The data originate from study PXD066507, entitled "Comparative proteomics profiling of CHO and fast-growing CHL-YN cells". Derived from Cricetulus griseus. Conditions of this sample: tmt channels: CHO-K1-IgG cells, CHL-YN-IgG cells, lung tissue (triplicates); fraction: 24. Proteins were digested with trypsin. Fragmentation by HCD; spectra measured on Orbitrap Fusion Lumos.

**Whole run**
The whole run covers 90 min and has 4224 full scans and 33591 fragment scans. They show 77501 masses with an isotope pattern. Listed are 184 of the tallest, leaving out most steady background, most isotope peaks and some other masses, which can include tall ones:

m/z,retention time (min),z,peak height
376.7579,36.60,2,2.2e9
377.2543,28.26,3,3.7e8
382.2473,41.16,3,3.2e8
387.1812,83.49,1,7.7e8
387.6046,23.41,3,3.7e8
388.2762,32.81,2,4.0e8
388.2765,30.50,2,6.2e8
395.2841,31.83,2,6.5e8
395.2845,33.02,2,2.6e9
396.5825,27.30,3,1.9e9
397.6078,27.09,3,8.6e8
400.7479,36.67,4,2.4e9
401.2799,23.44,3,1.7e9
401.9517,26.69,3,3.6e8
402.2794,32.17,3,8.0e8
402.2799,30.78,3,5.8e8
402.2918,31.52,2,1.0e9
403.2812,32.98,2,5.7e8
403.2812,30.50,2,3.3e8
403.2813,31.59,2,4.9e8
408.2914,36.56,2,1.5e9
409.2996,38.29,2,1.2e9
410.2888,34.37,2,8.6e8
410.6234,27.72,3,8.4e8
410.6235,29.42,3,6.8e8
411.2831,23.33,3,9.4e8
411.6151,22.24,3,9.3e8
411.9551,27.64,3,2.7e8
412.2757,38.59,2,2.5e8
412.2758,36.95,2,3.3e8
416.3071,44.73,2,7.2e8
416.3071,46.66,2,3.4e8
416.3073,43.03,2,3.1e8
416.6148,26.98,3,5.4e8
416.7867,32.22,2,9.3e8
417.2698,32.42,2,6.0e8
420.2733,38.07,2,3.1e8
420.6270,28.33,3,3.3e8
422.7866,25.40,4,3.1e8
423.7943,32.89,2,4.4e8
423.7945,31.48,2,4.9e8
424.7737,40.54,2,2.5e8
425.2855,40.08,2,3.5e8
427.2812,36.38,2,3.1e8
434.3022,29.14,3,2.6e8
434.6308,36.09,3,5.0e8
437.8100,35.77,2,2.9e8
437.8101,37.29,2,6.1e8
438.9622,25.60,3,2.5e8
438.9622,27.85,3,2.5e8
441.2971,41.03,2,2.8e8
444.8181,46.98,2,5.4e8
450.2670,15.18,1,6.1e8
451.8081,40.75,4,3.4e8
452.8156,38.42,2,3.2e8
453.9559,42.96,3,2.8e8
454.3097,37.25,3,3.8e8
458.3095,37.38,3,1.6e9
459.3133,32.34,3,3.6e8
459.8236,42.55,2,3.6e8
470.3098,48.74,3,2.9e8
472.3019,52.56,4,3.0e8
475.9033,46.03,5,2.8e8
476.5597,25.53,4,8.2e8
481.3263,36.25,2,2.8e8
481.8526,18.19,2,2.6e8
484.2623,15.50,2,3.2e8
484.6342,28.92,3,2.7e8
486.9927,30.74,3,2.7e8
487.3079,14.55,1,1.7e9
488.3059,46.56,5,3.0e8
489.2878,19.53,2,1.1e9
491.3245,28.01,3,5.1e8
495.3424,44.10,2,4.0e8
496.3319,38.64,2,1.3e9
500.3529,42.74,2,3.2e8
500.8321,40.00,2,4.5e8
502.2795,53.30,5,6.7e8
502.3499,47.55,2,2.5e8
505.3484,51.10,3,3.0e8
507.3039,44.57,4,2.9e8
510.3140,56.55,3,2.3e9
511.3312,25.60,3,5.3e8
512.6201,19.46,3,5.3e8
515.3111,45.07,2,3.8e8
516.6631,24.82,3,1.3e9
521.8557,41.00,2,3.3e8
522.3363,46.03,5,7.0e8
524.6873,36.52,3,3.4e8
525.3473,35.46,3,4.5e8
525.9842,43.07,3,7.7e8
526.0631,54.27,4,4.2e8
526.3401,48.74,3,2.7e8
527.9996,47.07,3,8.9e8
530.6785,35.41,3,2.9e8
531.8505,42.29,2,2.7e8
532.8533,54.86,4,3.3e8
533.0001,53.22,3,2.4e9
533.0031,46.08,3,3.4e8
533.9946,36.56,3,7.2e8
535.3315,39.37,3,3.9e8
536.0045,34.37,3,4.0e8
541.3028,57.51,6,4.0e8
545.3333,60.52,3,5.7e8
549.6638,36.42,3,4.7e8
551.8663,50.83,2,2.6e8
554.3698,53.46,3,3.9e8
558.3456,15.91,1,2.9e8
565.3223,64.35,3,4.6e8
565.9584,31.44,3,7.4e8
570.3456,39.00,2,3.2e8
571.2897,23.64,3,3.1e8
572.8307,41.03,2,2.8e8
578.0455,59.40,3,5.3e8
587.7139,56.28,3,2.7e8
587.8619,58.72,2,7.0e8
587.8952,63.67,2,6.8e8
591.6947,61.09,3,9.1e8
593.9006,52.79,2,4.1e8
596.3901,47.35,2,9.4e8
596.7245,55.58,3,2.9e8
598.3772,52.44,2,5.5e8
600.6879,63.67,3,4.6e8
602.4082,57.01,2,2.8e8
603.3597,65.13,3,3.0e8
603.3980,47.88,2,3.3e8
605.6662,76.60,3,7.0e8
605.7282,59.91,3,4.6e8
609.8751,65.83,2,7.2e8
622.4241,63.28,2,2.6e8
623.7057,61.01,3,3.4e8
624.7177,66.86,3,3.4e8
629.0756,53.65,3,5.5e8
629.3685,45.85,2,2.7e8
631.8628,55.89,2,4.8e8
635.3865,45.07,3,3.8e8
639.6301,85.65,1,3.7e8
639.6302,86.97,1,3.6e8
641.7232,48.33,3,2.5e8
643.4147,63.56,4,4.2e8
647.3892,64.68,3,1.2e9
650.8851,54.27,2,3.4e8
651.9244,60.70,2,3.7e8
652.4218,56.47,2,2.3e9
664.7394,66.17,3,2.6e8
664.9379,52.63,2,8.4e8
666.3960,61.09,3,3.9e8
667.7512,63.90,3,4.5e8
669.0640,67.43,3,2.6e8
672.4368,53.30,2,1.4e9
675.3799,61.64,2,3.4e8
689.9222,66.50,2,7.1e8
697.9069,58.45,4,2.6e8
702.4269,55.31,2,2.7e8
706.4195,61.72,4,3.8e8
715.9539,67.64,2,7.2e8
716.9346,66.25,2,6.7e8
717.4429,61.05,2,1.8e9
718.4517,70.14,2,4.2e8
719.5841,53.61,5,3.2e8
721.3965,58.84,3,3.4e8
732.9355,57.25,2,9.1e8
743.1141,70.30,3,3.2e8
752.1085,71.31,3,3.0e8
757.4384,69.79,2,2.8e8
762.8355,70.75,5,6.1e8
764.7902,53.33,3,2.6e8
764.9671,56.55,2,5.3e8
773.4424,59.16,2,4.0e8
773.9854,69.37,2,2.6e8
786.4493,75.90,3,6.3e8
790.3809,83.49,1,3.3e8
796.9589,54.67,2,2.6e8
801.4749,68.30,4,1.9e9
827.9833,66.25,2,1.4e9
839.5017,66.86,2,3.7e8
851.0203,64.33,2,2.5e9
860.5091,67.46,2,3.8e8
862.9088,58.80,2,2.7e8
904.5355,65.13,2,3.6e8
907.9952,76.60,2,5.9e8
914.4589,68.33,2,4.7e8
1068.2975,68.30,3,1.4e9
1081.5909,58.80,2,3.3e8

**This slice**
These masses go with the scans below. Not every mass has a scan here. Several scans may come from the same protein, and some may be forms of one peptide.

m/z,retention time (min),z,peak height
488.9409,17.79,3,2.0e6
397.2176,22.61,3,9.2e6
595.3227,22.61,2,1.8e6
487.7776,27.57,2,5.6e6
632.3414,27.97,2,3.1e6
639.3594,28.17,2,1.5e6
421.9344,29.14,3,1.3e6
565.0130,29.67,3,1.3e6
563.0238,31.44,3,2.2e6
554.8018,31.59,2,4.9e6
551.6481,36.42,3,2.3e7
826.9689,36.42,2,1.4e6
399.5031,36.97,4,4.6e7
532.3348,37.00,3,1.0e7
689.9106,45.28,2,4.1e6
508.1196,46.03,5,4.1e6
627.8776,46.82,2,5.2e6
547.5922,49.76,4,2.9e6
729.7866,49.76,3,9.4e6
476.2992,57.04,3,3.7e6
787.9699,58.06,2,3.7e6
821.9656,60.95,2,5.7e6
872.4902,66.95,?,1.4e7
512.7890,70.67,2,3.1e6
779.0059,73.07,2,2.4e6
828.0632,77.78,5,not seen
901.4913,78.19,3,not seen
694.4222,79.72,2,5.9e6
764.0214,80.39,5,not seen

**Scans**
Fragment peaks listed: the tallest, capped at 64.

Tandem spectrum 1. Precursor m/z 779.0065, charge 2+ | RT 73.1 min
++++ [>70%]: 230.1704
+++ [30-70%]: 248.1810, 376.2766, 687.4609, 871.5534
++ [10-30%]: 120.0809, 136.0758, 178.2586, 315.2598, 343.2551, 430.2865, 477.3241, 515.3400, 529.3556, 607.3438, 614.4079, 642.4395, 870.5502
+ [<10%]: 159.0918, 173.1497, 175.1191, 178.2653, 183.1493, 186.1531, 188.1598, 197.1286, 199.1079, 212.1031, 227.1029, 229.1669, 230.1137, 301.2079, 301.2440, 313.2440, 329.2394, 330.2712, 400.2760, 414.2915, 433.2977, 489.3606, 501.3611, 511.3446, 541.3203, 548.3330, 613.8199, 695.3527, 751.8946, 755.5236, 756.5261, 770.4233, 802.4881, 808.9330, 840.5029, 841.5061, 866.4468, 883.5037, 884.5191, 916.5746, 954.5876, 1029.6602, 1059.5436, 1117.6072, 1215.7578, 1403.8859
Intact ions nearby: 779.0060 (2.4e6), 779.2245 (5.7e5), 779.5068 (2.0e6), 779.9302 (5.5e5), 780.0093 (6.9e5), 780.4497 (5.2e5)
Annotated peaks:
tag ion	230.1704
a(1)	315.2598
b(1)	343.2551
y(1)	376.2766
b(2)	430.2865
y(2)	477.3241
a(3)	501.3611
b(3)-H2O	511.3446
b(3)	529.3556
b(4)	642.4395
y(4)	687.4609
b(5)	755.5236
y(5)	802.4881
b(6)	870.5502
Leading candidate: [+229.1629]-LSVILDPLTK[+229.1629] (near certain)

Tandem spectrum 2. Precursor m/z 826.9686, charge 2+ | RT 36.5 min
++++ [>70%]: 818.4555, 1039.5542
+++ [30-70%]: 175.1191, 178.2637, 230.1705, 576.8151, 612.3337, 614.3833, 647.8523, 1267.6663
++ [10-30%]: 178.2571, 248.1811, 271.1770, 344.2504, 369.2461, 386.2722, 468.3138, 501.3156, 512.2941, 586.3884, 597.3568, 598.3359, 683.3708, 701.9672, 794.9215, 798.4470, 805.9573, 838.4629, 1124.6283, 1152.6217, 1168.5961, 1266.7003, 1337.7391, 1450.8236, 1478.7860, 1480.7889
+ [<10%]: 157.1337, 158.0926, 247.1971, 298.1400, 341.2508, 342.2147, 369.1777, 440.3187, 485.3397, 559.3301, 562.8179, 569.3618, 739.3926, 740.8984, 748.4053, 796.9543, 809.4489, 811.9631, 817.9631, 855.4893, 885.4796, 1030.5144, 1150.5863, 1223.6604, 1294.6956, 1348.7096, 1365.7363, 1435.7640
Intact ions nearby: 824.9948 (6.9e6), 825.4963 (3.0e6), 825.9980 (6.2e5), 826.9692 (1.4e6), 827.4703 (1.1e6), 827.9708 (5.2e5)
Annotated peaks:
y(1)-NH3	158.0926
y(1)	175.1191
tag ion	230.1705
y(2)-NH3	271.1770
internal-PAE	298.1400
y(3)-NH3	342.2147
internal-PAEA	369.1777
b(1)	386.2722
b(2)-NH3	468.3138
b(2)	485.3397
y(5)	501.3156
b(8) 2+	512.2941
b(9) 2+	576.8151
a(3)	586.3884
b(3)-NH3	597.3568
b(10) 2+	612.3337
b(3)	614.3833
b(11) 2+	647.8523
b(12) 2+	683.3708
y(8)	798.4470
precursor-H2O 2+	817.9631
precursor-NH3 2+	818.4555
b(6)-NH3	838.4629
b(6)	855.4893
y(9)	885.4796
y(11)	1039.5542
a(9)	1124.6283
y(12)-H2O	1150.5863
b(9)	1152.6217
y(12)	1168.5961
b(10)	1223.6604
a(11)	1266.7003
y(13)	1267.6663
b(11)	1294.6956
a(12)	1337.7391
b(12)-NH3	1348.7096
b(12)	1365.7363
Leading candidate: [+229.1629]-RVEPGSPAEAAALR (near certain)

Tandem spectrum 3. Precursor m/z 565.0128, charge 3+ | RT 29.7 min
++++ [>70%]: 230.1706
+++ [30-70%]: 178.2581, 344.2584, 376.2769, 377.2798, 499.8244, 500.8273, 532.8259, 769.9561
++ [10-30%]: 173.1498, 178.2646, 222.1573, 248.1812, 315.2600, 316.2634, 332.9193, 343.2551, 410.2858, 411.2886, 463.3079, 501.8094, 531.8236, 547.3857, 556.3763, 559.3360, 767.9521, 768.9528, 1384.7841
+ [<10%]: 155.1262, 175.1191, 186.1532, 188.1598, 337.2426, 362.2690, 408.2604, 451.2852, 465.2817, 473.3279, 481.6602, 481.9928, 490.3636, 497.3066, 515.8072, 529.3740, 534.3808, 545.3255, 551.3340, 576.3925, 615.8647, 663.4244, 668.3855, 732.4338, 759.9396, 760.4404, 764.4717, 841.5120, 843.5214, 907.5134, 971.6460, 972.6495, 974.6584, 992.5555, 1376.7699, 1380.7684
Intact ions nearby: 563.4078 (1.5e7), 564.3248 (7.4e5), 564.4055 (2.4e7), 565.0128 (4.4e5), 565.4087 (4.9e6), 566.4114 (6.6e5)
Annotated peaks:
tag ion	230.1706
y(1)	376.2769
b(3) 2+	408.2604
y(2)	463.3079
b(4) 2+	465.2817
b(5) 2+	515.8072
precursor-NH3 3+	559.3360
y(3)	576.3925
b(7) 2+	615.8647
y(4)	663.4244
y(5)	764.4717
y(7)	992.5555
Leading candidate: [+229.1629]-NK[+229.1629]NNTSLSK[+229.1629] (very likely)

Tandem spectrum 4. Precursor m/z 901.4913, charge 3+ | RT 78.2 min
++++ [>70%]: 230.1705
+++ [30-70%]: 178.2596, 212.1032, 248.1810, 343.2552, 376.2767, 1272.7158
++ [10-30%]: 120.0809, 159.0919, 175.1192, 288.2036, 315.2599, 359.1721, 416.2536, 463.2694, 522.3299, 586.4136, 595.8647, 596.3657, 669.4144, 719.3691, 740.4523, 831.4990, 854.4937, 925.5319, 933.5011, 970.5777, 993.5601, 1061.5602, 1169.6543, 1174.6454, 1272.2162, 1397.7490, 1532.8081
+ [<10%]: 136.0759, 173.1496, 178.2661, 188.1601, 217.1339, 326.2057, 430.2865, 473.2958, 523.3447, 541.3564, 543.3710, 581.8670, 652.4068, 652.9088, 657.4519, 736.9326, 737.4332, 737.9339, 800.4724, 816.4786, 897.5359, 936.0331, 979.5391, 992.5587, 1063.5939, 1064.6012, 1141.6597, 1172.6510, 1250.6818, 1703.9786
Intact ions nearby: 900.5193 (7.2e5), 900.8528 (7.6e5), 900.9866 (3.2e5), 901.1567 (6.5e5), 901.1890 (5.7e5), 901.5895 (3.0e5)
Annotated peaks:
immonium F	120.0809
y(1)	175.1192
tag ion	230.1705
a(1)	315.2599
b(1)	343.2552
internal-FPN	359.1721
b(3)-H2O	523.3447
b(3)	541.3564
b(4)	669.4144
y(6)	719.3691
b(5)	740.4523
b(6)	854.4937
a(7)	897.5359
b(7)	925.5319
y(8)	933.5011
y(9)	1061.5602
a(9)	1141.6597
b(9)	1169.6543
y(10)	1174.6454
y(13)	1532.8081
Leading candidate: [+229.1629]-IPTQANAPFPNFIQTIQTTVDR via the M+1 peak (near certain)

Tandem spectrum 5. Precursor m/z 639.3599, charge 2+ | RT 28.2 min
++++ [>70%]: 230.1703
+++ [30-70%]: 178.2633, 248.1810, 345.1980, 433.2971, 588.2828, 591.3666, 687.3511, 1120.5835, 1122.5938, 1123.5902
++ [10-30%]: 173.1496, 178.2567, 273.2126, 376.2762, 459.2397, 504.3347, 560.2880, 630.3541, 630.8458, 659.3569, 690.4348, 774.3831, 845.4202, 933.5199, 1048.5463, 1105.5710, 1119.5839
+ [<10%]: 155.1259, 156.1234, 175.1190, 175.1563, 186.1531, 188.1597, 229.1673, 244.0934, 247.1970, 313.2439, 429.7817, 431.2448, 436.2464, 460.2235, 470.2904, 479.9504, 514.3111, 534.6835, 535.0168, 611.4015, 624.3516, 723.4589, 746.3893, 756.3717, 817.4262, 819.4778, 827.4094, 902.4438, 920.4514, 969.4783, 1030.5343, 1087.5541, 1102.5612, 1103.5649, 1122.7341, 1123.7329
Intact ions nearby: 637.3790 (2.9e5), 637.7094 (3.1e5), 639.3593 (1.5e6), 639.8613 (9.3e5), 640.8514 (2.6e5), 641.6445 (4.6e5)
Annotated peaks:
tag ion	230.1703
internal-NE	244.0934
b(1)	345.1980
y(1)	376.2762
a(2)	431.2448
y(2)	433.2971
b(2)	459.2397
y(3)	504.3347
a(3)	560.2880
b(3)	588.2828
y(4)	591.3666
precursor-H2O 2+	630.3541
precursor-NH3 2+	630.8458
a(4)	659.3569
b(4)	687.3511
y(5)	690.4348
a(5)	746.3893
b(5)-H2O	756.3717
b(5)	774.3831
a(6)	817.4262
y(6)	819.4778
b(6)-H2O	827.4094
b(6)	845.4202
b(7)	902.4438
y(7)	933.5199
Leading candidate: [+229.1629]-DNEVSAGK[+229.1629] (near certain)

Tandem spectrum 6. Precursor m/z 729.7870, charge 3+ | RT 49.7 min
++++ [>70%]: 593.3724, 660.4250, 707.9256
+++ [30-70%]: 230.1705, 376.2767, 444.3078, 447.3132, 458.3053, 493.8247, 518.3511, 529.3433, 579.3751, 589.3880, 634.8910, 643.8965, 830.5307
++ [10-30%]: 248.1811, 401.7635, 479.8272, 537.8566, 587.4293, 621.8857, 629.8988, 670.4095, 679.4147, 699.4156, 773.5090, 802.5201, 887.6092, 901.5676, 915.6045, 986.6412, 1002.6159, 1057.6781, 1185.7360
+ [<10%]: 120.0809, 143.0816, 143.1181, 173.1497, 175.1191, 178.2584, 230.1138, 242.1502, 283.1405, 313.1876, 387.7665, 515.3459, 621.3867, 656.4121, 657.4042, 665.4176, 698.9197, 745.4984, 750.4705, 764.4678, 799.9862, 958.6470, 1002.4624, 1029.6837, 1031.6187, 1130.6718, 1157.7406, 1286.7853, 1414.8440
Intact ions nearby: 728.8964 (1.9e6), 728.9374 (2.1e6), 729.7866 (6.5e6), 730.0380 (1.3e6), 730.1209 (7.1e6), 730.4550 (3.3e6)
Annotated peaks:
internal-AA	143.0816
internal-QT	230.1138
tag ion	230.1705
internal-GIA	242.1502
internal-GIAA	313.1876
y(1)	376.2767
b(4) 2+	401.7635
y(2)	447.3132
b(5) 2+	458.3053
b(6) 2+	493.8247
y(3)	518.3511
b(7) 2+	529.3433
b(1)	587.4293
y(4)	589.3880
b(8) 2+	593.3724
b(9)-H2O 2+	634.8910
b(9) 2+	643.8965
y(5)	660.4250
b(10)-H2O 2+	670.4095
b(10) 2+	679.4147
b(11)-H2O 2+	698.9197
b(11)-NH3 2+	699.4156
b(11) 2+	707.9256
b(3)	745.4984
b(12) 2+	764.4678
y(6)	773.5090
b(13) 2+	799.9862
b(4)	802.5201
y(7)	830.5307
a(5)	887.6092
y(8)	901.5676
b(5)	915.6045
a(6)	958.6470
b(6)	986.6412
y(9)	1002.6159
a(7)	1029.6837
b(7)	1057.6781
y(10)	1130.6718
a(8)	1157.7406
b(8)	1185.7360
b(9)	1286.7853
b(11)	1414.8440
Leading candidate: [+229.1629]-K[+229.1629]GTGIAAQTAGIAAAAK[+229.1629] (near certain)

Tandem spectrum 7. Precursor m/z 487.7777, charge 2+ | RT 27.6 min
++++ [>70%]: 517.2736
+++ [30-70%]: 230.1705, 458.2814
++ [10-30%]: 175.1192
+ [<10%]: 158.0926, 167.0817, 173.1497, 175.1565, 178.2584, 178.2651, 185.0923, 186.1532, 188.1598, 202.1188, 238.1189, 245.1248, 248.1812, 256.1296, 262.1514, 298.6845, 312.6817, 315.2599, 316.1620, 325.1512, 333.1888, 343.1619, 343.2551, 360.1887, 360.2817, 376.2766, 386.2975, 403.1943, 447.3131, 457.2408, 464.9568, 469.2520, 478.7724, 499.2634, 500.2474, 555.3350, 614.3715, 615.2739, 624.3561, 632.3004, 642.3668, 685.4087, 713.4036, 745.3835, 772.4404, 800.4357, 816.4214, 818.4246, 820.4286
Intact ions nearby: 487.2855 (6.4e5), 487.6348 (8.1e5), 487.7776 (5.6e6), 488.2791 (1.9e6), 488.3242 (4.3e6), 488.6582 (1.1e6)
Annotated peaks:
y(1)-NH3	158.0926
internal-PS-H2O	167.0817
y(1)	175.1192
internal-PS	185.0923
tag ion	230.1705
internal-PSA-H2O	238.1189
y(2)-NH3	245.1248
internal-PSA	256.1296
y(2)	262.1514
a(1)	315.2599
y(3)-NH3	316.1620
y(3)	333.1888
internal-PSAS	343.1619
b(1)	343.2551
y(4)-NH3	403.1943
b(2)	458.2814
precursor-H2O 2+	478.7724
y(5)-H2O	499.2634
y(5)-NH3	500.2474
y(5)	517.2736
b(3)	555.3350
a(4)	614.3715
y(6)-NH3	615.2739
b(4)-H2O	624.3561
y(6)	632.3004
b(4)	642.3668
a(5)	685.4087
b(5)	713.4036
a(6)	772.4404
b(6)	800.4357
Leading candidate: [+229.1629]-IDPSASR (near certain)

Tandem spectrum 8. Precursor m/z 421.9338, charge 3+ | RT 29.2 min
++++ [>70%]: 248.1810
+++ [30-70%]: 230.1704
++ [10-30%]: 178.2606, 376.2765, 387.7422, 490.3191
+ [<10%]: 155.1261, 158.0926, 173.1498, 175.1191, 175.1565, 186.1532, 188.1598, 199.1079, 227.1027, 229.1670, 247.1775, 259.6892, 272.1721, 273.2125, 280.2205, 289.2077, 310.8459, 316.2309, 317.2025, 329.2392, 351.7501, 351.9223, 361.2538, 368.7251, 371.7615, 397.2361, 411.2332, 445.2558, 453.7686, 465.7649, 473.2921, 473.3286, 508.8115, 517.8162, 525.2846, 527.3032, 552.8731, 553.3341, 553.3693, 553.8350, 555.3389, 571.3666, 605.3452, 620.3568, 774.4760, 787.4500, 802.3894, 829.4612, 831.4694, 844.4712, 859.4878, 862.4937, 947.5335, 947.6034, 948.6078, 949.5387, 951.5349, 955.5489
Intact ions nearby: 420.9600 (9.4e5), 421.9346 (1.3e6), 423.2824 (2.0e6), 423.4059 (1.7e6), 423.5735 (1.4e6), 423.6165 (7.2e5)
Annotated peaks:
tag ion	230.1704
y(1)	376.2765
y(5) 2+	387.7422
y(2)-NH3	473.2921
b(2)	490.3191
b(5)	774.4760
Leading candidate: [+229.1629]-LFQGVNK[+229.1629] (toss-up)

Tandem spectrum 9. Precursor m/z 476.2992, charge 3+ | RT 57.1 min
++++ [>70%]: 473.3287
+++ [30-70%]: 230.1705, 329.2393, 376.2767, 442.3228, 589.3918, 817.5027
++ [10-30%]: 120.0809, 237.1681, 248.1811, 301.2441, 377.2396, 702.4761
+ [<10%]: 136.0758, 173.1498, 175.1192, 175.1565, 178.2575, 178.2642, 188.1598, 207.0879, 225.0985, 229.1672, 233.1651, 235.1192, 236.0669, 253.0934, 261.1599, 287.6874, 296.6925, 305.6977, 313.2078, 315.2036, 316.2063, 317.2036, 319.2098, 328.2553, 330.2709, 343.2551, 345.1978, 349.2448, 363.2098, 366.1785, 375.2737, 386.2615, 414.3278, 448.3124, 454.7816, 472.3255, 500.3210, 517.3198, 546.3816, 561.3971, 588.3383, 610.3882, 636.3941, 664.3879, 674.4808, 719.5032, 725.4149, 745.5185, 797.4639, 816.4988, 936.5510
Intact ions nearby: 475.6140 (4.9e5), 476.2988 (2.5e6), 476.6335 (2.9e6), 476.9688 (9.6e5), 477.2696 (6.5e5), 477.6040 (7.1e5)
Annotated peaks:
immonium F	120.0809
internal-DH-CO	225.0985
tag ion	230.1705
internal-LF-CO	233.1651
internal-HP	235.1192
y(2) 2+	237.1681
internal-DH	253.0934
internal-LF	261.1599
a(1)	301.2441
y(3) 2+	305.6977
b(1)	329.2393
y(4) 2+	363.2098
internal-LDH	366.1785
y(1)	376.2767
a(2)	414.3278
b(2)	442.3228
y(2)	473.3287
a(3)	561.3971
b(3)	589.3918
y(3)	610.3882
a(4)	674.4808
b(4)	702.4761
y(4)	725.4149
b(5)	817.5027
b(6)-H2O	936.5510
Leading candidate: [+229.1629]-VLFLDHPK[+229.1629] (near certain)

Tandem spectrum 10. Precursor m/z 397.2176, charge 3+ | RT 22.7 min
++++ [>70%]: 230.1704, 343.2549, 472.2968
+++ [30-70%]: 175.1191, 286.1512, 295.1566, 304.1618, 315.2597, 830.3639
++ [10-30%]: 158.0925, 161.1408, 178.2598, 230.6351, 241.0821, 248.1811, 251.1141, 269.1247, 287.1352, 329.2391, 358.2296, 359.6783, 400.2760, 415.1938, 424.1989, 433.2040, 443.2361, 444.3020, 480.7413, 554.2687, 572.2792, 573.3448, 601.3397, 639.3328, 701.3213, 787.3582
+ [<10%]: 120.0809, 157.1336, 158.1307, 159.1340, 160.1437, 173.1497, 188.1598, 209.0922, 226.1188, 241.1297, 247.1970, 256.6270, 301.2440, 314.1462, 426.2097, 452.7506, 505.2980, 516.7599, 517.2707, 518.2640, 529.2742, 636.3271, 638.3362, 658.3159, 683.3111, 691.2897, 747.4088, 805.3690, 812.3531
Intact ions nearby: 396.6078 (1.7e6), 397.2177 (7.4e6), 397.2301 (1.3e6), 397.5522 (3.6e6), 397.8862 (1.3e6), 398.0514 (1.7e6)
Annotated peaks:
y(1)-NH3	158.0925
y(1)	175.1191
tag ion	230.1704
y(3) 2+	230.6351
y(2)-H2O	286.1512
y(2)-NH3	287.1352
y(4) 2+	295.1566
y(2)	304.1618
a(1)	315.2597
b(1)	343.2549
y(5) 2+	359.6783
y(6)-H2O 2+	415.1938
y(6) 2+	424.1989
y(3)-NH3	443.2361
a(2)	444.3020
b(2)	472.2968
y(4)-NH3	572.2792
a(3)	573.3448
b(3)	601.3397
y(5)-NH3	701.3213
y(6)-NH3	830.3639
Leading candidate: [+229.1629]-LEEERER (near certain)

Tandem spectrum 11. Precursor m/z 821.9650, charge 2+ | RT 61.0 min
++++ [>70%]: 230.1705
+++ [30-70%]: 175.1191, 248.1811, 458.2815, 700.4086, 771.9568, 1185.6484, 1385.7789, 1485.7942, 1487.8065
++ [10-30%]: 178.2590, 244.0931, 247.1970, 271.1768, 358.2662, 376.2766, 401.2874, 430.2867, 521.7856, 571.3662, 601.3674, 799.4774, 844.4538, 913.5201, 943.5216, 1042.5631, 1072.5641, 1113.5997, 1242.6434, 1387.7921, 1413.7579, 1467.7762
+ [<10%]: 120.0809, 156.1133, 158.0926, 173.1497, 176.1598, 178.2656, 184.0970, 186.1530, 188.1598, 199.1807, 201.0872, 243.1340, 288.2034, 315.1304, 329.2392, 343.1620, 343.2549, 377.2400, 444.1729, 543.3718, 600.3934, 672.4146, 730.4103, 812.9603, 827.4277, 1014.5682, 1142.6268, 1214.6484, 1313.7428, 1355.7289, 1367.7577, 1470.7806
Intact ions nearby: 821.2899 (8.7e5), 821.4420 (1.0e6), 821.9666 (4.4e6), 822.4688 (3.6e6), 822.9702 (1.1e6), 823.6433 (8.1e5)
Annotated peaks:
y(1)-NH3	158.0926
y(1)	175.1191
internal-EA	201.0872
tag ion	230.1705
internal-LE	243.1340
internal-NE	244.0931
y(2)-NH3	271.1768
y(2)	288.2034
internal-NEA	315.1304
internal-EVN	343.1620
y(3)	401.2874
a(1)	430.2867
internal-NEAE	444.1729
b(1)	458.2815
b(6) 2+	521.7856
a(2)	543.3718
b(2)	571.3662
y(5)	601.3674
a(3)	672.4146
b(3)	700.4086
y(6)	730.4103
b(4)	799.4774
precursor-H2O 2+	812.9603
y(7)-NH3	827.4277
y(7)	844.4538
b(5)	913.5201
y(8)	943.5216
a(6)	1014.5682
b(6)	1042.5631
y(9)	1072.5641
b(7)	1113.5997
y(10)	1185.6484
a(8)	1214.6484
b(8)	1242.6434
b(9)	1355.7289
Leading candidate: [+229.1629]-K[+100.0160]LEVNEAELLR (very likely)

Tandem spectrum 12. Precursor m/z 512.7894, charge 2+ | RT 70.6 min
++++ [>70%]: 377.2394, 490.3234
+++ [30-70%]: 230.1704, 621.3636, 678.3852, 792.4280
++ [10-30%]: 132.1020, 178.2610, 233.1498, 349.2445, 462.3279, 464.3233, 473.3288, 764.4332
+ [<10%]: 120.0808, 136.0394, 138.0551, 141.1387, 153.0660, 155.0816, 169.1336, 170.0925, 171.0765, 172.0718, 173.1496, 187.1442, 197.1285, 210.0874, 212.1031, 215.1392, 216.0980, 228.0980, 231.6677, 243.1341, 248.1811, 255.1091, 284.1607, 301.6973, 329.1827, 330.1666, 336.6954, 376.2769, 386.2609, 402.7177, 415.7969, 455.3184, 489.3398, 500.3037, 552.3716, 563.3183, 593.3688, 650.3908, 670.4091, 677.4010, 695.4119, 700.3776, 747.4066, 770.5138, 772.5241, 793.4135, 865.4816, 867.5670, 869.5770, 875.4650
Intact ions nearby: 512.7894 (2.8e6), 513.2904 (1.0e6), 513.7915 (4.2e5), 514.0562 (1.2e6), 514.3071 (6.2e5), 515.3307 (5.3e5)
Annotated peaks:
immonium F	120.0808
y(1)	132.1020
internal-GN	172.0718
y(2)-H2O	215.1392
internal-NT	216.0980
tag ion	230.1704
y(2)	233.1498
y(3)-H2O	329.1827
y(3)-NH3	330.1666
a(1)	349.2445
b(1)	377.2394
a(2)	462.3279
b(2)	490.3234
a(3)	593.3688
b(3)	621.3636
a(4)	650.3908
b(4)	678.3852
a(5)	764.4332
b(5)	792.4280
b(6)-H2O	875.4650
Leading candidate: [+229.1629]-FIMGNTL (near certain)

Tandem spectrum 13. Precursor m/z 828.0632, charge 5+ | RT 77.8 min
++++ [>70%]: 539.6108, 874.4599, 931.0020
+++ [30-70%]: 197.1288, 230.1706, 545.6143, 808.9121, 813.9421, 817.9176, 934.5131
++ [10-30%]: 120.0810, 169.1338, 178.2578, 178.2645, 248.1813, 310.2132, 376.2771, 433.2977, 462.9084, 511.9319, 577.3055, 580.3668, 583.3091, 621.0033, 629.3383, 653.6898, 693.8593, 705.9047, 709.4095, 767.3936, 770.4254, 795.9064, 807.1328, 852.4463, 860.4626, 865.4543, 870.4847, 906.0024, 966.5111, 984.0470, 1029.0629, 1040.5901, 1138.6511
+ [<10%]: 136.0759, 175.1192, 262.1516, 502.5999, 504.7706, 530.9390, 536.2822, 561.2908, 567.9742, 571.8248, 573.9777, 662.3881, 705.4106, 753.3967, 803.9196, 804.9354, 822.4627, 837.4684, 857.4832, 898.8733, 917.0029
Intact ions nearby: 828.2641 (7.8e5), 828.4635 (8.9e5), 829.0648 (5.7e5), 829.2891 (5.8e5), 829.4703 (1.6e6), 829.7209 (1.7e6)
Annotated peaks:
immonium F	120.0810
internal-PV-CO	169.1338
internal-PV	197.1288
tag ion	230.1706
internal-IPV	310.2132
y(1)	376.2771
y(2)	433.2977
b(8) 3+	462.9084
b(9) 3+	511.9319
b(10) 3+	545.6143
b(3)	561.2908
b(6) 2+	571.8248
y(3)	580.3668
b(11) 3+	583.3091
b(12) 3+	621.0033
b(7) 2+	629.3383
y(7) 2+	662.3881
b(8) 2+	693.8593
y(8) 2+	705.9047
y(4)	709.4095
b(9) 2+	767.3936
y(9) 2+	770.4254
y(10)-H2O 2+	804.9354
b(10)-H2O 2+	808.9121
y(10) 2+	813.9421
b(10) 2+	817.9176
y(5)	837.4684
b(11)-H2O 2+	865.4543
y(11) 2+	870.4847
b(11) 2+	874.4599
y(12) 2+	906.0024
b(12) 2+	931.0020
y(13) 2+	934.5131
y(6)	966.5111
y(14) 2+	984.0470
b(14) 2+	1029.0629
y(15) 2+	1040.5901
y(17) 2+	1138.6511
Leading candidate: [+229.1629]-AMESHK[+229.1629]DEFTIIPVLVGALSESK[+229.1629]EQEFGK[+229.1629] (near certain)

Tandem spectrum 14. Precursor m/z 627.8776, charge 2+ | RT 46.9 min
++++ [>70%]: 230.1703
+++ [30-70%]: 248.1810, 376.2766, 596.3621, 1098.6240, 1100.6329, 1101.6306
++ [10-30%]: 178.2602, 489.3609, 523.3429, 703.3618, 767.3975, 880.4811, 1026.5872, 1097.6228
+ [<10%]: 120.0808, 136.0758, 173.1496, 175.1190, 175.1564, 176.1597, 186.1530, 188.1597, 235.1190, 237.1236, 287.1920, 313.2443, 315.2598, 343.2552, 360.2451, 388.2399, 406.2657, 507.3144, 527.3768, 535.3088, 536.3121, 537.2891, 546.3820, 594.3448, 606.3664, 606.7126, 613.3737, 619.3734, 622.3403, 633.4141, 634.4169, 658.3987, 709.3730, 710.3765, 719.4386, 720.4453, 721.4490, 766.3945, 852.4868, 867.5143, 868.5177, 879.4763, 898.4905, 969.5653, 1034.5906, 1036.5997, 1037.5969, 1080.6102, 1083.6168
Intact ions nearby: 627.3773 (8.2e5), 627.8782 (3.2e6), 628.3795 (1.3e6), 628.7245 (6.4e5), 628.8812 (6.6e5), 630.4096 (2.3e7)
Annotated peaks:
immonium F	120.0808
tag ion	230.1703
b(1)	287.1920
a(2)	360.2451
y(1)	376.2766
b(2)	388.2399
y(2)	489.3609
a(3)	507.3144
b(3)	535.3088
y(3)	546.3820
a(4)	594.3448
b(4)	622.3403
y(4)	633.4141
b(5)	709.3730
y(5)	720.4453
b(6)	766.3945
y(6)	867.5143
b(7)	879.4763
Leading candidate: [+229.1629]-GTFSSGLK[+229.1629] (near certain)

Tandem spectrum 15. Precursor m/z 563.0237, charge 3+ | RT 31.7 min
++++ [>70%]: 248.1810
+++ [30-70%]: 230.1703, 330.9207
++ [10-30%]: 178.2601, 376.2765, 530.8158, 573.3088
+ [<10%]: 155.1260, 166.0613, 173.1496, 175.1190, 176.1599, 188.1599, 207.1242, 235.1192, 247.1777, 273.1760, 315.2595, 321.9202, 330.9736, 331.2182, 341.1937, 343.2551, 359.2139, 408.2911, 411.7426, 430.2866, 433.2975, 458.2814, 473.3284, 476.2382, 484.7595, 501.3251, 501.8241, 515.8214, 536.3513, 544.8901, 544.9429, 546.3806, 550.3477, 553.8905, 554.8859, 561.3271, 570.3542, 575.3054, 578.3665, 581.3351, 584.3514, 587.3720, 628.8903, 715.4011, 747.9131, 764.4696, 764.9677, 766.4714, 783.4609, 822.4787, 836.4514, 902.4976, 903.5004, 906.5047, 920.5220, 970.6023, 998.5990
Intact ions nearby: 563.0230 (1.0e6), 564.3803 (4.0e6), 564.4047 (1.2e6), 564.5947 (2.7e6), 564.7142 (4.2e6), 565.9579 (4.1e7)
Annotated peaks: -
Leading candidate: unknown

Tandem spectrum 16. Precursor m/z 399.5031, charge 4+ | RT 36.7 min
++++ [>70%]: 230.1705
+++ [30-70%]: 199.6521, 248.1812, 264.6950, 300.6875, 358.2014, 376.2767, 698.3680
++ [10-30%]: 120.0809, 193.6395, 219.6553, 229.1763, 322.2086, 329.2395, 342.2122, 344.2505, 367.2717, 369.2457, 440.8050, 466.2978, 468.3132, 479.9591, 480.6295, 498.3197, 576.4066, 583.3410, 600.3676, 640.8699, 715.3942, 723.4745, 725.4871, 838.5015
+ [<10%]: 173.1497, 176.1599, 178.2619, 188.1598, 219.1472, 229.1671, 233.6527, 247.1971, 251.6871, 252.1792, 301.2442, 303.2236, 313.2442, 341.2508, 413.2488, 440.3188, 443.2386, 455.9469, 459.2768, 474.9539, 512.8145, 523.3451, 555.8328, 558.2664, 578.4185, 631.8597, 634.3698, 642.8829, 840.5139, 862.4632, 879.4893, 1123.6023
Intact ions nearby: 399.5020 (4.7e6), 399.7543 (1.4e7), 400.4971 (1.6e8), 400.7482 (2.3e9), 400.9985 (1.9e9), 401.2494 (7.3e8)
Annotated peaks:
immonium F	120.0809
b(1) 2+	193.6395
tag ion	230.1705
b(3) 2+	300.6875
b(4) 2+	358.2014
y(2) 2+	367.2717
y(1)	376.2767
y(3) 2+	440.8050
b(2)-NH3	468.3132
y(4) 2+	498.3197
y(5) 2+	555.8328
b(3)-NH3	583.3410
b(3)	600.3676
b(4)-NH3	698.3680
b(4)	715.3942
b(5)	862.4632
Leading candidate: [+229.1629]-RVDDFK[+229.1629]K[+229.1629] (near certain)

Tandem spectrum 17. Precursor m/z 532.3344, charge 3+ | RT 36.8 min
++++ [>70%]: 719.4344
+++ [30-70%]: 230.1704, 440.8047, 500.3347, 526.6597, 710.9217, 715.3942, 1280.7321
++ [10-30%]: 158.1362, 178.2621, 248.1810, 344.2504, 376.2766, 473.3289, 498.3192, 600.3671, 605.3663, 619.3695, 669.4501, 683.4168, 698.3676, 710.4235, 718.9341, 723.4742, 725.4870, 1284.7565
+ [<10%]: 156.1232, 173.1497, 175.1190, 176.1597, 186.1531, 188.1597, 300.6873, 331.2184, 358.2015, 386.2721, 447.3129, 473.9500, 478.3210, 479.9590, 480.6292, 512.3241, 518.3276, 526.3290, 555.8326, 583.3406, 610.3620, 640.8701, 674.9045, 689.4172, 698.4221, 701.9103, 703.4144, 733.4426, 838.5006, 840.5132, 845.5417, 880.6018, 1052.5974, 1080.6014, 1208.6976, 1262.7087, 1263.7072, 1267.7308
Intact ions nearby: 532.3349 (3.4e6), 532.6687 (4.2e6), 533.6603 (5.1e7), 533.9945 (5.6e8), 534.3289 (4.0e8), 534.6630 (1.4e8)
The same neutral mass as scan 16, at another charge and at about the same time. Shared peaks include scan 16's b(3), b(3) 2+, b(4), b(4) 2+, y(1), y(3) 2+, y(4) 2+ and y(5) 2+.
Annotated peaks:
tag ion	230.1704
b(3) 2+	300.6873
b(4) 2+	358.2015
y(1)	376.2766
b(1)	386.2721
y(3) 2+	440.8047
y(4) 2+	498.3192
precursor-H2O 3+	526.3290
precursor-NH3 3+	526.6597
y(5) 2+	555.8326
b(3)-NH3	583.3406
b(3)	600.3671
y(6) 2+	605.3663
b(6) 2+	610.3620
b(4)-NH3	698.3676
b(4)	715.3942
y(3)	880.6018
Leading candidate: [+229.1629]-RVDDFK[+229.1629]K[+229.1629] (near certain)

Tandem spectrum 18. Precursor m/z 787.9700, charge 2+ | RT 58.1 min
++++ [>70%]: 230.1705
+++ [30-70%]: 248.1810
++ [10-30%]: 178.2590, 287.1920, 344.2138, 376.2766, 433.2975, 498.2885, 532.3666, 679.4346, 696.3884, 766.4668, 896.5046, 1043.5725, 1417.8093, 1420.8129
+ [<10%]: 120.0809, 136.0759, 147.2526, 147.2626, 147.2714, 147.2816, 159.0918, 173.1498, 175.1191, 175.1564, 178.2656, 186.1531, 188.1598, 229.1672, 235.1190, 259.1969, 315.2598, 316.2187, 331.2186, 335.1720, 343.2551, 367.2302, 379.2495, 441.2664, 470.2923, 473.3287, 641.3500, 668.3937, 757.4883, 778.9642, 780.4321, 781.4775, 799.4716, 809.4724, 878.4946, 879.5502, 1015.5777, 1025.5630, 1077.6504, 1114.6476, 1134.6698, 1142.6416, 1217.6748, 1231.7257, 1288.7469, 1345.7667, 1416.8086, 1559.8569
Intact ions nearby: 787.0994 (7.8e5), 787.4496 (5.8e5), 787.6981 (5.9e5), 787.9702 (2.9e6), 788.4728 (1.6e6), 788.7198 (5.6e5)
Annotated peaks:
immonium F	120.0809
tag ion	230.1705
a(1)	259.1969
b(1)	287.1920
a(2)	316.2187
b(2)	344.2138
y(1)	376.2766
y(2)	433.2975
b(3)	441.2664
a(4)	470.2923
b(4)	498.2885
y(3)	532.3666
a(6)	668.3937
y(4)	679.4346
b(6)	696.3884
y(5)	766.4668
precursor-H2O 2+	778.9642
a(7)	781.4775
b(7)	809.4724
b(8)-H2O	878.4946
y(6)	879.5502
b(8)	896.5046
a(9)	1015.5777
b(9)-H2O	1025.5630
b(9)	1043.5725
y(8)	1077.6504
a(10)	1114.6476
y(9)	1134.6698
b(10)	1142.6416
y(10)	1231.7257
y(11)	1288.7469
Leading candidate: [+229.1629]-GGPGPTLSFVGK[+229.1629] (near certain)

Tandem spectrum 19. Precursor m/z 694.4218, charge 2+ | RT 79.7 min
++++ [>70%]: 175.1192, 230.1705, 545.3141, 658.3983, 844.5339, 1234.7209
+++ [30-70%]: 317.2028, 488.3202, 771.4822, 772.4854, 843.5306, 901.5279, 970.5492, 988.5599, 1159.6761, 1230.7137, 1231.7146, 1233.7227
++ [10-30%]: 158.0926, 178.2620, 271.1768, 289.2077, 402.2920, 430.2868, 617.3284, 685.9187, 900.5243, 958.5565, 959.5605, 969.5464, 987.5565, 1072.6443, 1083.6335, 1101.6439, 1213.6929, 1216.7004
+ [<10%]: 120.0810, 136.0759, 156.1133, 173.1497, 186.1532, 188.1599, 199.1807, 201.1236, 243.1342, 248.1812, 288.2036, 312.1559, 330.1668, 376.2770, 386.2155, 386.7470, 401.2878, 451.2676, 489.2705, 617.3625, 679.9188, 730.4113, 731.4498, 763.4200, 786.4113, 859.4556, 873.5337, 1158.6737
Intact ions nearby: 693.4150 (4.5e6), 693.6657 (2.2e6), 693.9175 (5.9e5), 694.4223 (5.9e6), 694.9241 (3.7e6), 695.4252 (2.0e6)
Annotated peaks:
y(1)-NH3	158.0926
y(1)	175.1192
tag ion	230.1705
y(2)-NH3	271.1768
y(2)	288.2036
a(1)	289.2077
internal-IES-H2O	312.1559
b(1)	317.2028
internal-IES	330.1668
y(3)	401.2878
a(2)	402.2920
b(2)	430.2868
y(4)	488.3202
b(3)	545.3141
y(5)	617.3625
b(4)	658.3983
b(5)	771.4822
y(7)	843.5306
b(6)	900.5243
y(8)	958.5565
a(7)	959.5605
b(7)-H2O	969.5464
b(7)	987.5565
Leading candidate: [+229.1629]-SLDLIESLLR (near certain)

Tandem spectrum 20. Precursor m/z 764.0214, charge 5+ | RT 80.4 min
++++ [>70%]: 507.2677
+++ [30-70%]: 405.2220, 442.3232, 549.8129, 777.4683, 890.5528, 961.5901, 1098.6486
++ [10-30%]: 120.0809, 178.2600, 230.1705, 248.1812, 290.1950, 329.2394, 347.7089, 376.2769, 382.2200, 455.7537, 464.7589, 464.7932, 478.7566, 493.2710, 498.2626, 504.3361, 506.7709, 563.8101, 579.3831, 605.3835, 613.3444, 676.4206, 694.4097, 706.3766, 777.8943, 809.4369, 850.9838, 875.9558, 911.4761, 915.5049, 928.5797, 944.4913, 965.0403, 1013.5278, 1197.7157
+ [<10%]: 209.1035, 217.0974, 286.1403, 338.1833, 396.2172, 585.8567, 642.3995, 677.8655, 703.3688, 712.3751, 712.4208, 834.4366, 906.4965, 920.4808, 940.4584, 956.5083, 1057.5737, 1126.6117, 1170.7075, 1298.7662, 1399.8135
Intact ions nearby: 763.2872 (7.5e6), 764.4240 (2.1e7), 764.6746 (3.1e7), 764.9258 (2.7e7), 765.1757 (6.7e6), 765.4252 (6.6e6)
Annotated peaks: -
Leading candidate: no peptide assigned

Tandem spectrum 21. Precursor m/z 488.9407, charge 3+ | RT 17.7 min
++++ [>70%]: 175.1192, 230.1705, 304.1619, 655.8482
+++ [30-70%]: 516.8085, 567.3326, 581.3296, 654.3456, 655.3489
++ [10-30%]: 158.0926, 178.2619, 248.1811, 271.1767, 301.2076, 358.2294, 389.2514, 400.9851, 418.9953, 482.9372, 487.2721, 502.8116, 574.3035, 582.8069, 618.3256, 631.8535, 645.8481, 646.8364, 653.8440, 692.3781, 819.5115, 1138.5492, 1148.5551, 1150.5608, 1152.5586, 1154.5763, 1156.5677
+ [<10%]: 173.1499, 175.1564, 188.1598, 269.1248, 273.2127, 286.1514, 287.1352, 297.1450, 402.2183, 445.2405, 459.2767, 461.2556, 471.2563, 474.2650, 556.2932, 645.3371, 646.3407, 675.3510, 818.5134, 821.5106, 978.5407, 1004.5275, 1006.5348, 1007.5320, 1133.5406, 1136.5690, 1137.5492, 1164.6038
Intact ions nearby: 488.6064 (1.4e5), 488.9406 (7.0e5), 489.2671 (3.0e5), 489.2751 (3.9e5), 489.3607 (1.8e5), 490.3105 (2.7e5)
Annotated peaks:
y(1)-NH3	158.0926
y(1)	175.1192
tag ion	230.1705
a(1)	273.2127
y(2)-H2O	286.1514
y(2)-NH3	287.1352
b(1)	301.2076
y(2)	304.1619
b(2)	358.2294
a(3)	459.2767
precursor-H2O 3+	482.9372
b(3)	487.2721
b(6) 2+	516.8085
b(4)-H2O	556.2932
b(4)	574.3035
b(7) 2+	581.3296
y(8) 2+	582.8069
b(8) 2+	645.8481
b(5)	675.3510
y(6)	978.5407
y(8)	1164.6038
Leading candidate: [+229.1629]-AGESTK[+229.1629]EER (near certain)

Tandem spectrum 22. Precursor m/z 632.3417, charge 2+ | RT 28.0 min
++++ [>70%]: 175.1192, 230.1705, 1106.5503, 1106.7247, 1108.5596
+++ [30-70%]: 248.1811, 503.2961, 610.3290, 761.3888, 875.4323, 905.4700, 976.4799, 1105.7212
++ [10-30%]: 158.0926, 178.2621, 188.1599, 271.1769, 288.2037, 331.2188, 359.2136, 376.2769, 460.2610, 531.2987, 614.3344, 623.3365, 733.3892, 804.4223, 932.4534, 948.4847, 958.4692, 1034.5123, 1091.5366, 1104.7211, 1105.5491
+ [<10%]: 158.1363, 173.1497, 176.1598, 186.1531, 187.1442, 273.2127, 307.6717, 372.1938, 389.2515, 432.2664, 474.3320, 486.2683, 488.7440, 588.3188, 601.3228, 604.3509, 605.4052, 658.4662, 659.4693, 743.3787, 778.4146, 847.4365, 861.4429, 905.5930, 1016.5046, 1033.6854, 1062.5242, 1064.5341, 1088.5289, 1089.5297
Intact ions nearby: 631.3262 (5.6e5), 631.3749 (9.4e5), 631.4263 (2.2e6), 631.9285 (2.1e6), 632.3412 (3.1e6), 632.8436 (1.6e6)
Annotated peaks:
y(1)-NH3	158.0926
y(1)	175.1192
tag ion	230.1705
y(2)-NH3	271.1769
y(2)	288.2037
a(1)	331.2188
b(1)	359.2136
y(3)	389.2515
a(2)	432.2664
b(2)	460.2610
y(4)-NH3	486.2683
y(4)	503.2961
b(3)	531.2987
b(4)-H2O	614.3344
precursor-H2O 2+	623.3365
y(6)	733.3892
b(5)-H2O	743.3787
b(5)	761.3888
y(7)	804.4223
a(6)	847.4365
b(6)	875.4323
y(8)	905.4700
a(7)	948.4847
b(7)-H2O	958.4692
b(7)	976.4799
Leading candidate: [+229.1629]-ETATENTLR (near certain)

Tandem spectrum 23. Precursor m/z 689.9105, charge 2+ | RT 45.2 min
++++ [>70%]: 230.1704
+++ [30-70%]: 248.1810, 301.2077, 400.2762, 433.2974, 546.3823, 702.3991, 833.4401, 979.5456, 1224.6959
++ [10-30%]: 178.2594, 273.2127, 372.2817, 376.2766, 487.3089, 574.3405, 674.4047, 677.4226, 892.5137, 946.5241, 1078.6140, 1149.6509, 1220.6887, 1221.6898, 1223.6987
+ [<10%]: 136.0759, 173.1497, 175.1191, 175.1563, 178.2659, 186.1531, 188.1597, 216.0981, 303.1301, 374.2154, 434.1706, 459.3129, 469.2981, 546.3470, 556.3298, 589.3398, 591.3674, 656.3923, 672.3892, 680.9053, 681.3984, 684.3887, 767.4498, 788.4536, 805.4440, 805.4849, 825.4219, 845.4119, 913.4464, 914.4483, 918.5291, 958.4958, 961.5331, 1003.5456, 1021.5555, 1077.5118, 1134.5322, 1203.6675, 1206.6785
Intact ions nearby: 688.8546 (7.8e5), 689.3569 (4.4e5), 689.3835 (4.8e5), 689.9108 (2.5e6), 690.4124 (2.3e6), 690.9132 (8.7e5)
Annotated peaks:
internal-SQ	216.0981
tag ion	230.1704
a(1)	273.2127
b(1)	301.2077
internal-SSQ	303.1301
a(2)	372.2817
y(1)	376.2766
b(2)	400.2762
y(2)	433.2974
internal-SSQM	434.1706
a(3)	459.3129
b(3)-H2O	469.2981
b(3)	487.3089
a(4)	546.3470
y(3)	546.3823
b(4)-H2O	556.3298
b(4)	574.3405
a(5)	674.4047
y(4)	677.4226
precursor-H2O 2+	680.9053
precursor-NH3 2+	681.3984
b(5)-H2O	684.3887
b(5)	702.3991
y(5)-NH3	788.4536
a(6)	805.4440
y(5)	805.4849
b(6)	833.4401
y(6)	892.5137
a(7)	918.5291
b(7)	946.5241
y(7)-H2O	961.5331
y(7)	979.5456
b(8)	1003.5456
y(8)	1078.6140
Leading candidate: [+229.1629]-AVSSQMIGK[+229.1629] (near certain)

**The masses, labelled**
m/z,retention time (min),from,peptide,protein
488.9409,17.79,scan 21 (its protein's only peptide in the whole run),[+229.1629]-AGESTK[+229.1629]EER,Hirip3 (rests on one peptide)
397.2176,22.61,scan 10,[+229.1629]-LEEERER,Gigyf2
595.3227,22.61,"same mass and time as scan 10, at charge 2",[+229.1629]-LEEERER,Gigyf2
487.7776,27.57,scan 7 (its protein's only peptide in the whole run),[+229.1629]-IDPSASR,Map2k4 (rests on one peptide)
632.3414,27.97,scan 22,[+229.1629]-ETATENTLR,Crybg3
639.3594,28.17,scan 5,[+229.1629]-DNEVSAGK[+229.1629],Crybg3
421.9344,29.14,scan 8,[+229.1629]-LFQGVNK[+229.1629] (only a guess),"Gigyf2, if the peptide is right"
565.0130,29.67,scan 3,[+229.1629]-NK[+229.1629]NNTSLSK[+229.1629],Gigyf2
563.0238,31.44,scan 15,not assigned,-
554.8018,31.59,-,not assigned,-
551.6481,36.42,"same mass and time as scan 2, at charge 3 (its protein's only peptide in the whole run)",[+229.1629]-RVEPGSPAEAAALR,Nherf2 (rests on one peptide)
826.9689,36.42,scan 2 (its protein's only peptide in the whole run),[+229.1629]-RVEPGSPAEAAALR,Nherf2 (rests on one peptide)
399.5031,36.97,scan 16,[+229.1629]-RVDDFK[+229.1629]K[+229.1629],Cavin1
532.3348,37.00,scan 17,[+229.1629]-RVDDFK[+229.1629]K[+229.1629],Cavin1
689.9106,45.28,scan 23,[+229.1629]-AVSSQMIGK[+229.1629],Sucla2
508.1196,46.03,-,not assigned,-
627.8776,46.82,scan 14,[+229.1629]-GTFSSGLK[+229.1629],Sucla2
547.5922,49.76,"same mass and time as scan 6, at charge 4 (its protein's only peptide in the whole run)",[+229.1629]-K[+229.1629]GTGIAAQTAGIAAAAK[+229.1629],Mrps11 (rests on one peptide)
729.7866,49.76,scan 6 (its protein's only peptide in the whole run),[+229.1629]-K[+229.1629]GTGIAAQTAGIAAAAK[+229.1629],Mrps11 (rests on one peptide)
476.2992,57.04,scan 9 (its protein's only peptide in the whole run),[+229.1629]-VLFLDHPK[+229.1629],RNA exonuclease 4 (A0A8C2LZG7) (rests on one peptide)
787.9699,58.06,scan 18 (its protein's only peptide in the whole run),[+229.1629]-GGPGPTLSFVGK[+229.1629],Trir (rests on one peptide)
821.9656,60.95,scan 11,[+229.1629]-K[+100.0160]LEVNEAELLR,Cavin1
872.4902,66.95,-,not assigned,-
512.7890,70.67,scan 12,[+229.1629]-FIMGNTL,NADH4
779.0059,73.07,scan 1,[+229.1629]-LSVILDPLTK[+229.1629],NADH4
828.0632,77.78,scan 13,[+229.1629]-AMESHK[+229.1629]DEFTIIPVLVGALSESK[+229.1629]EQEFGK[+229.1629],Memo1
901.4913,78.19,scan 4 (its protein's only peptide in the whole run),[+229.1629]-IPTQANAPFPNFIQTIQTTVDR via the M+1 peak,Lama3 (rests on one peptide)
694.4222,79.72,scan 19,[+229.1629]-SLDLIESLLR,CCR4-NOT transcription complex subunit 1 isoform 1 (A0A061I9G1)
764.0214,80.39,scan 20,not assigned,-

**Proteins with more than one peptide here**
- Scans 1 and 12: 2 peptides of NADH-ubiquinone oxidoreductase chain 4 (NADH4, Q27PP6). These scans cover residues 246-255 and 453-459 of its 459 residues.
- Scans 3 and 10: 2 peptides of GRB10-interacting GYF protein 2 isoform X1 (Gigyf2, G3I9L4). These scans cover residues 951-957 and 1101-1109 of its 1298 residues. Scan 8 may belong here too.
- Scans 5 and 22: 2 peptides of Very large A-kinase anchor protein isoform X2 (Crybg3, A0A9J7FU47). These scans cover residues 391-399 and 1496-1503 of its 2943 residues.
- Scans 11, 16 and 17: 2 peptides of Caveolae associated 1 (Cavin1, G3HLX0). These scans cover residues 139-149 and 229-235 of its 391 residues.
- Scans 14 and 23: 2 peptides of Succinate--CoA ligase [ADP-forming] subunit beta, mitochondrial (Sucla2, A0A3L7GQL3). These scans cover residues 109-116 and 130-138 of its 463 residues.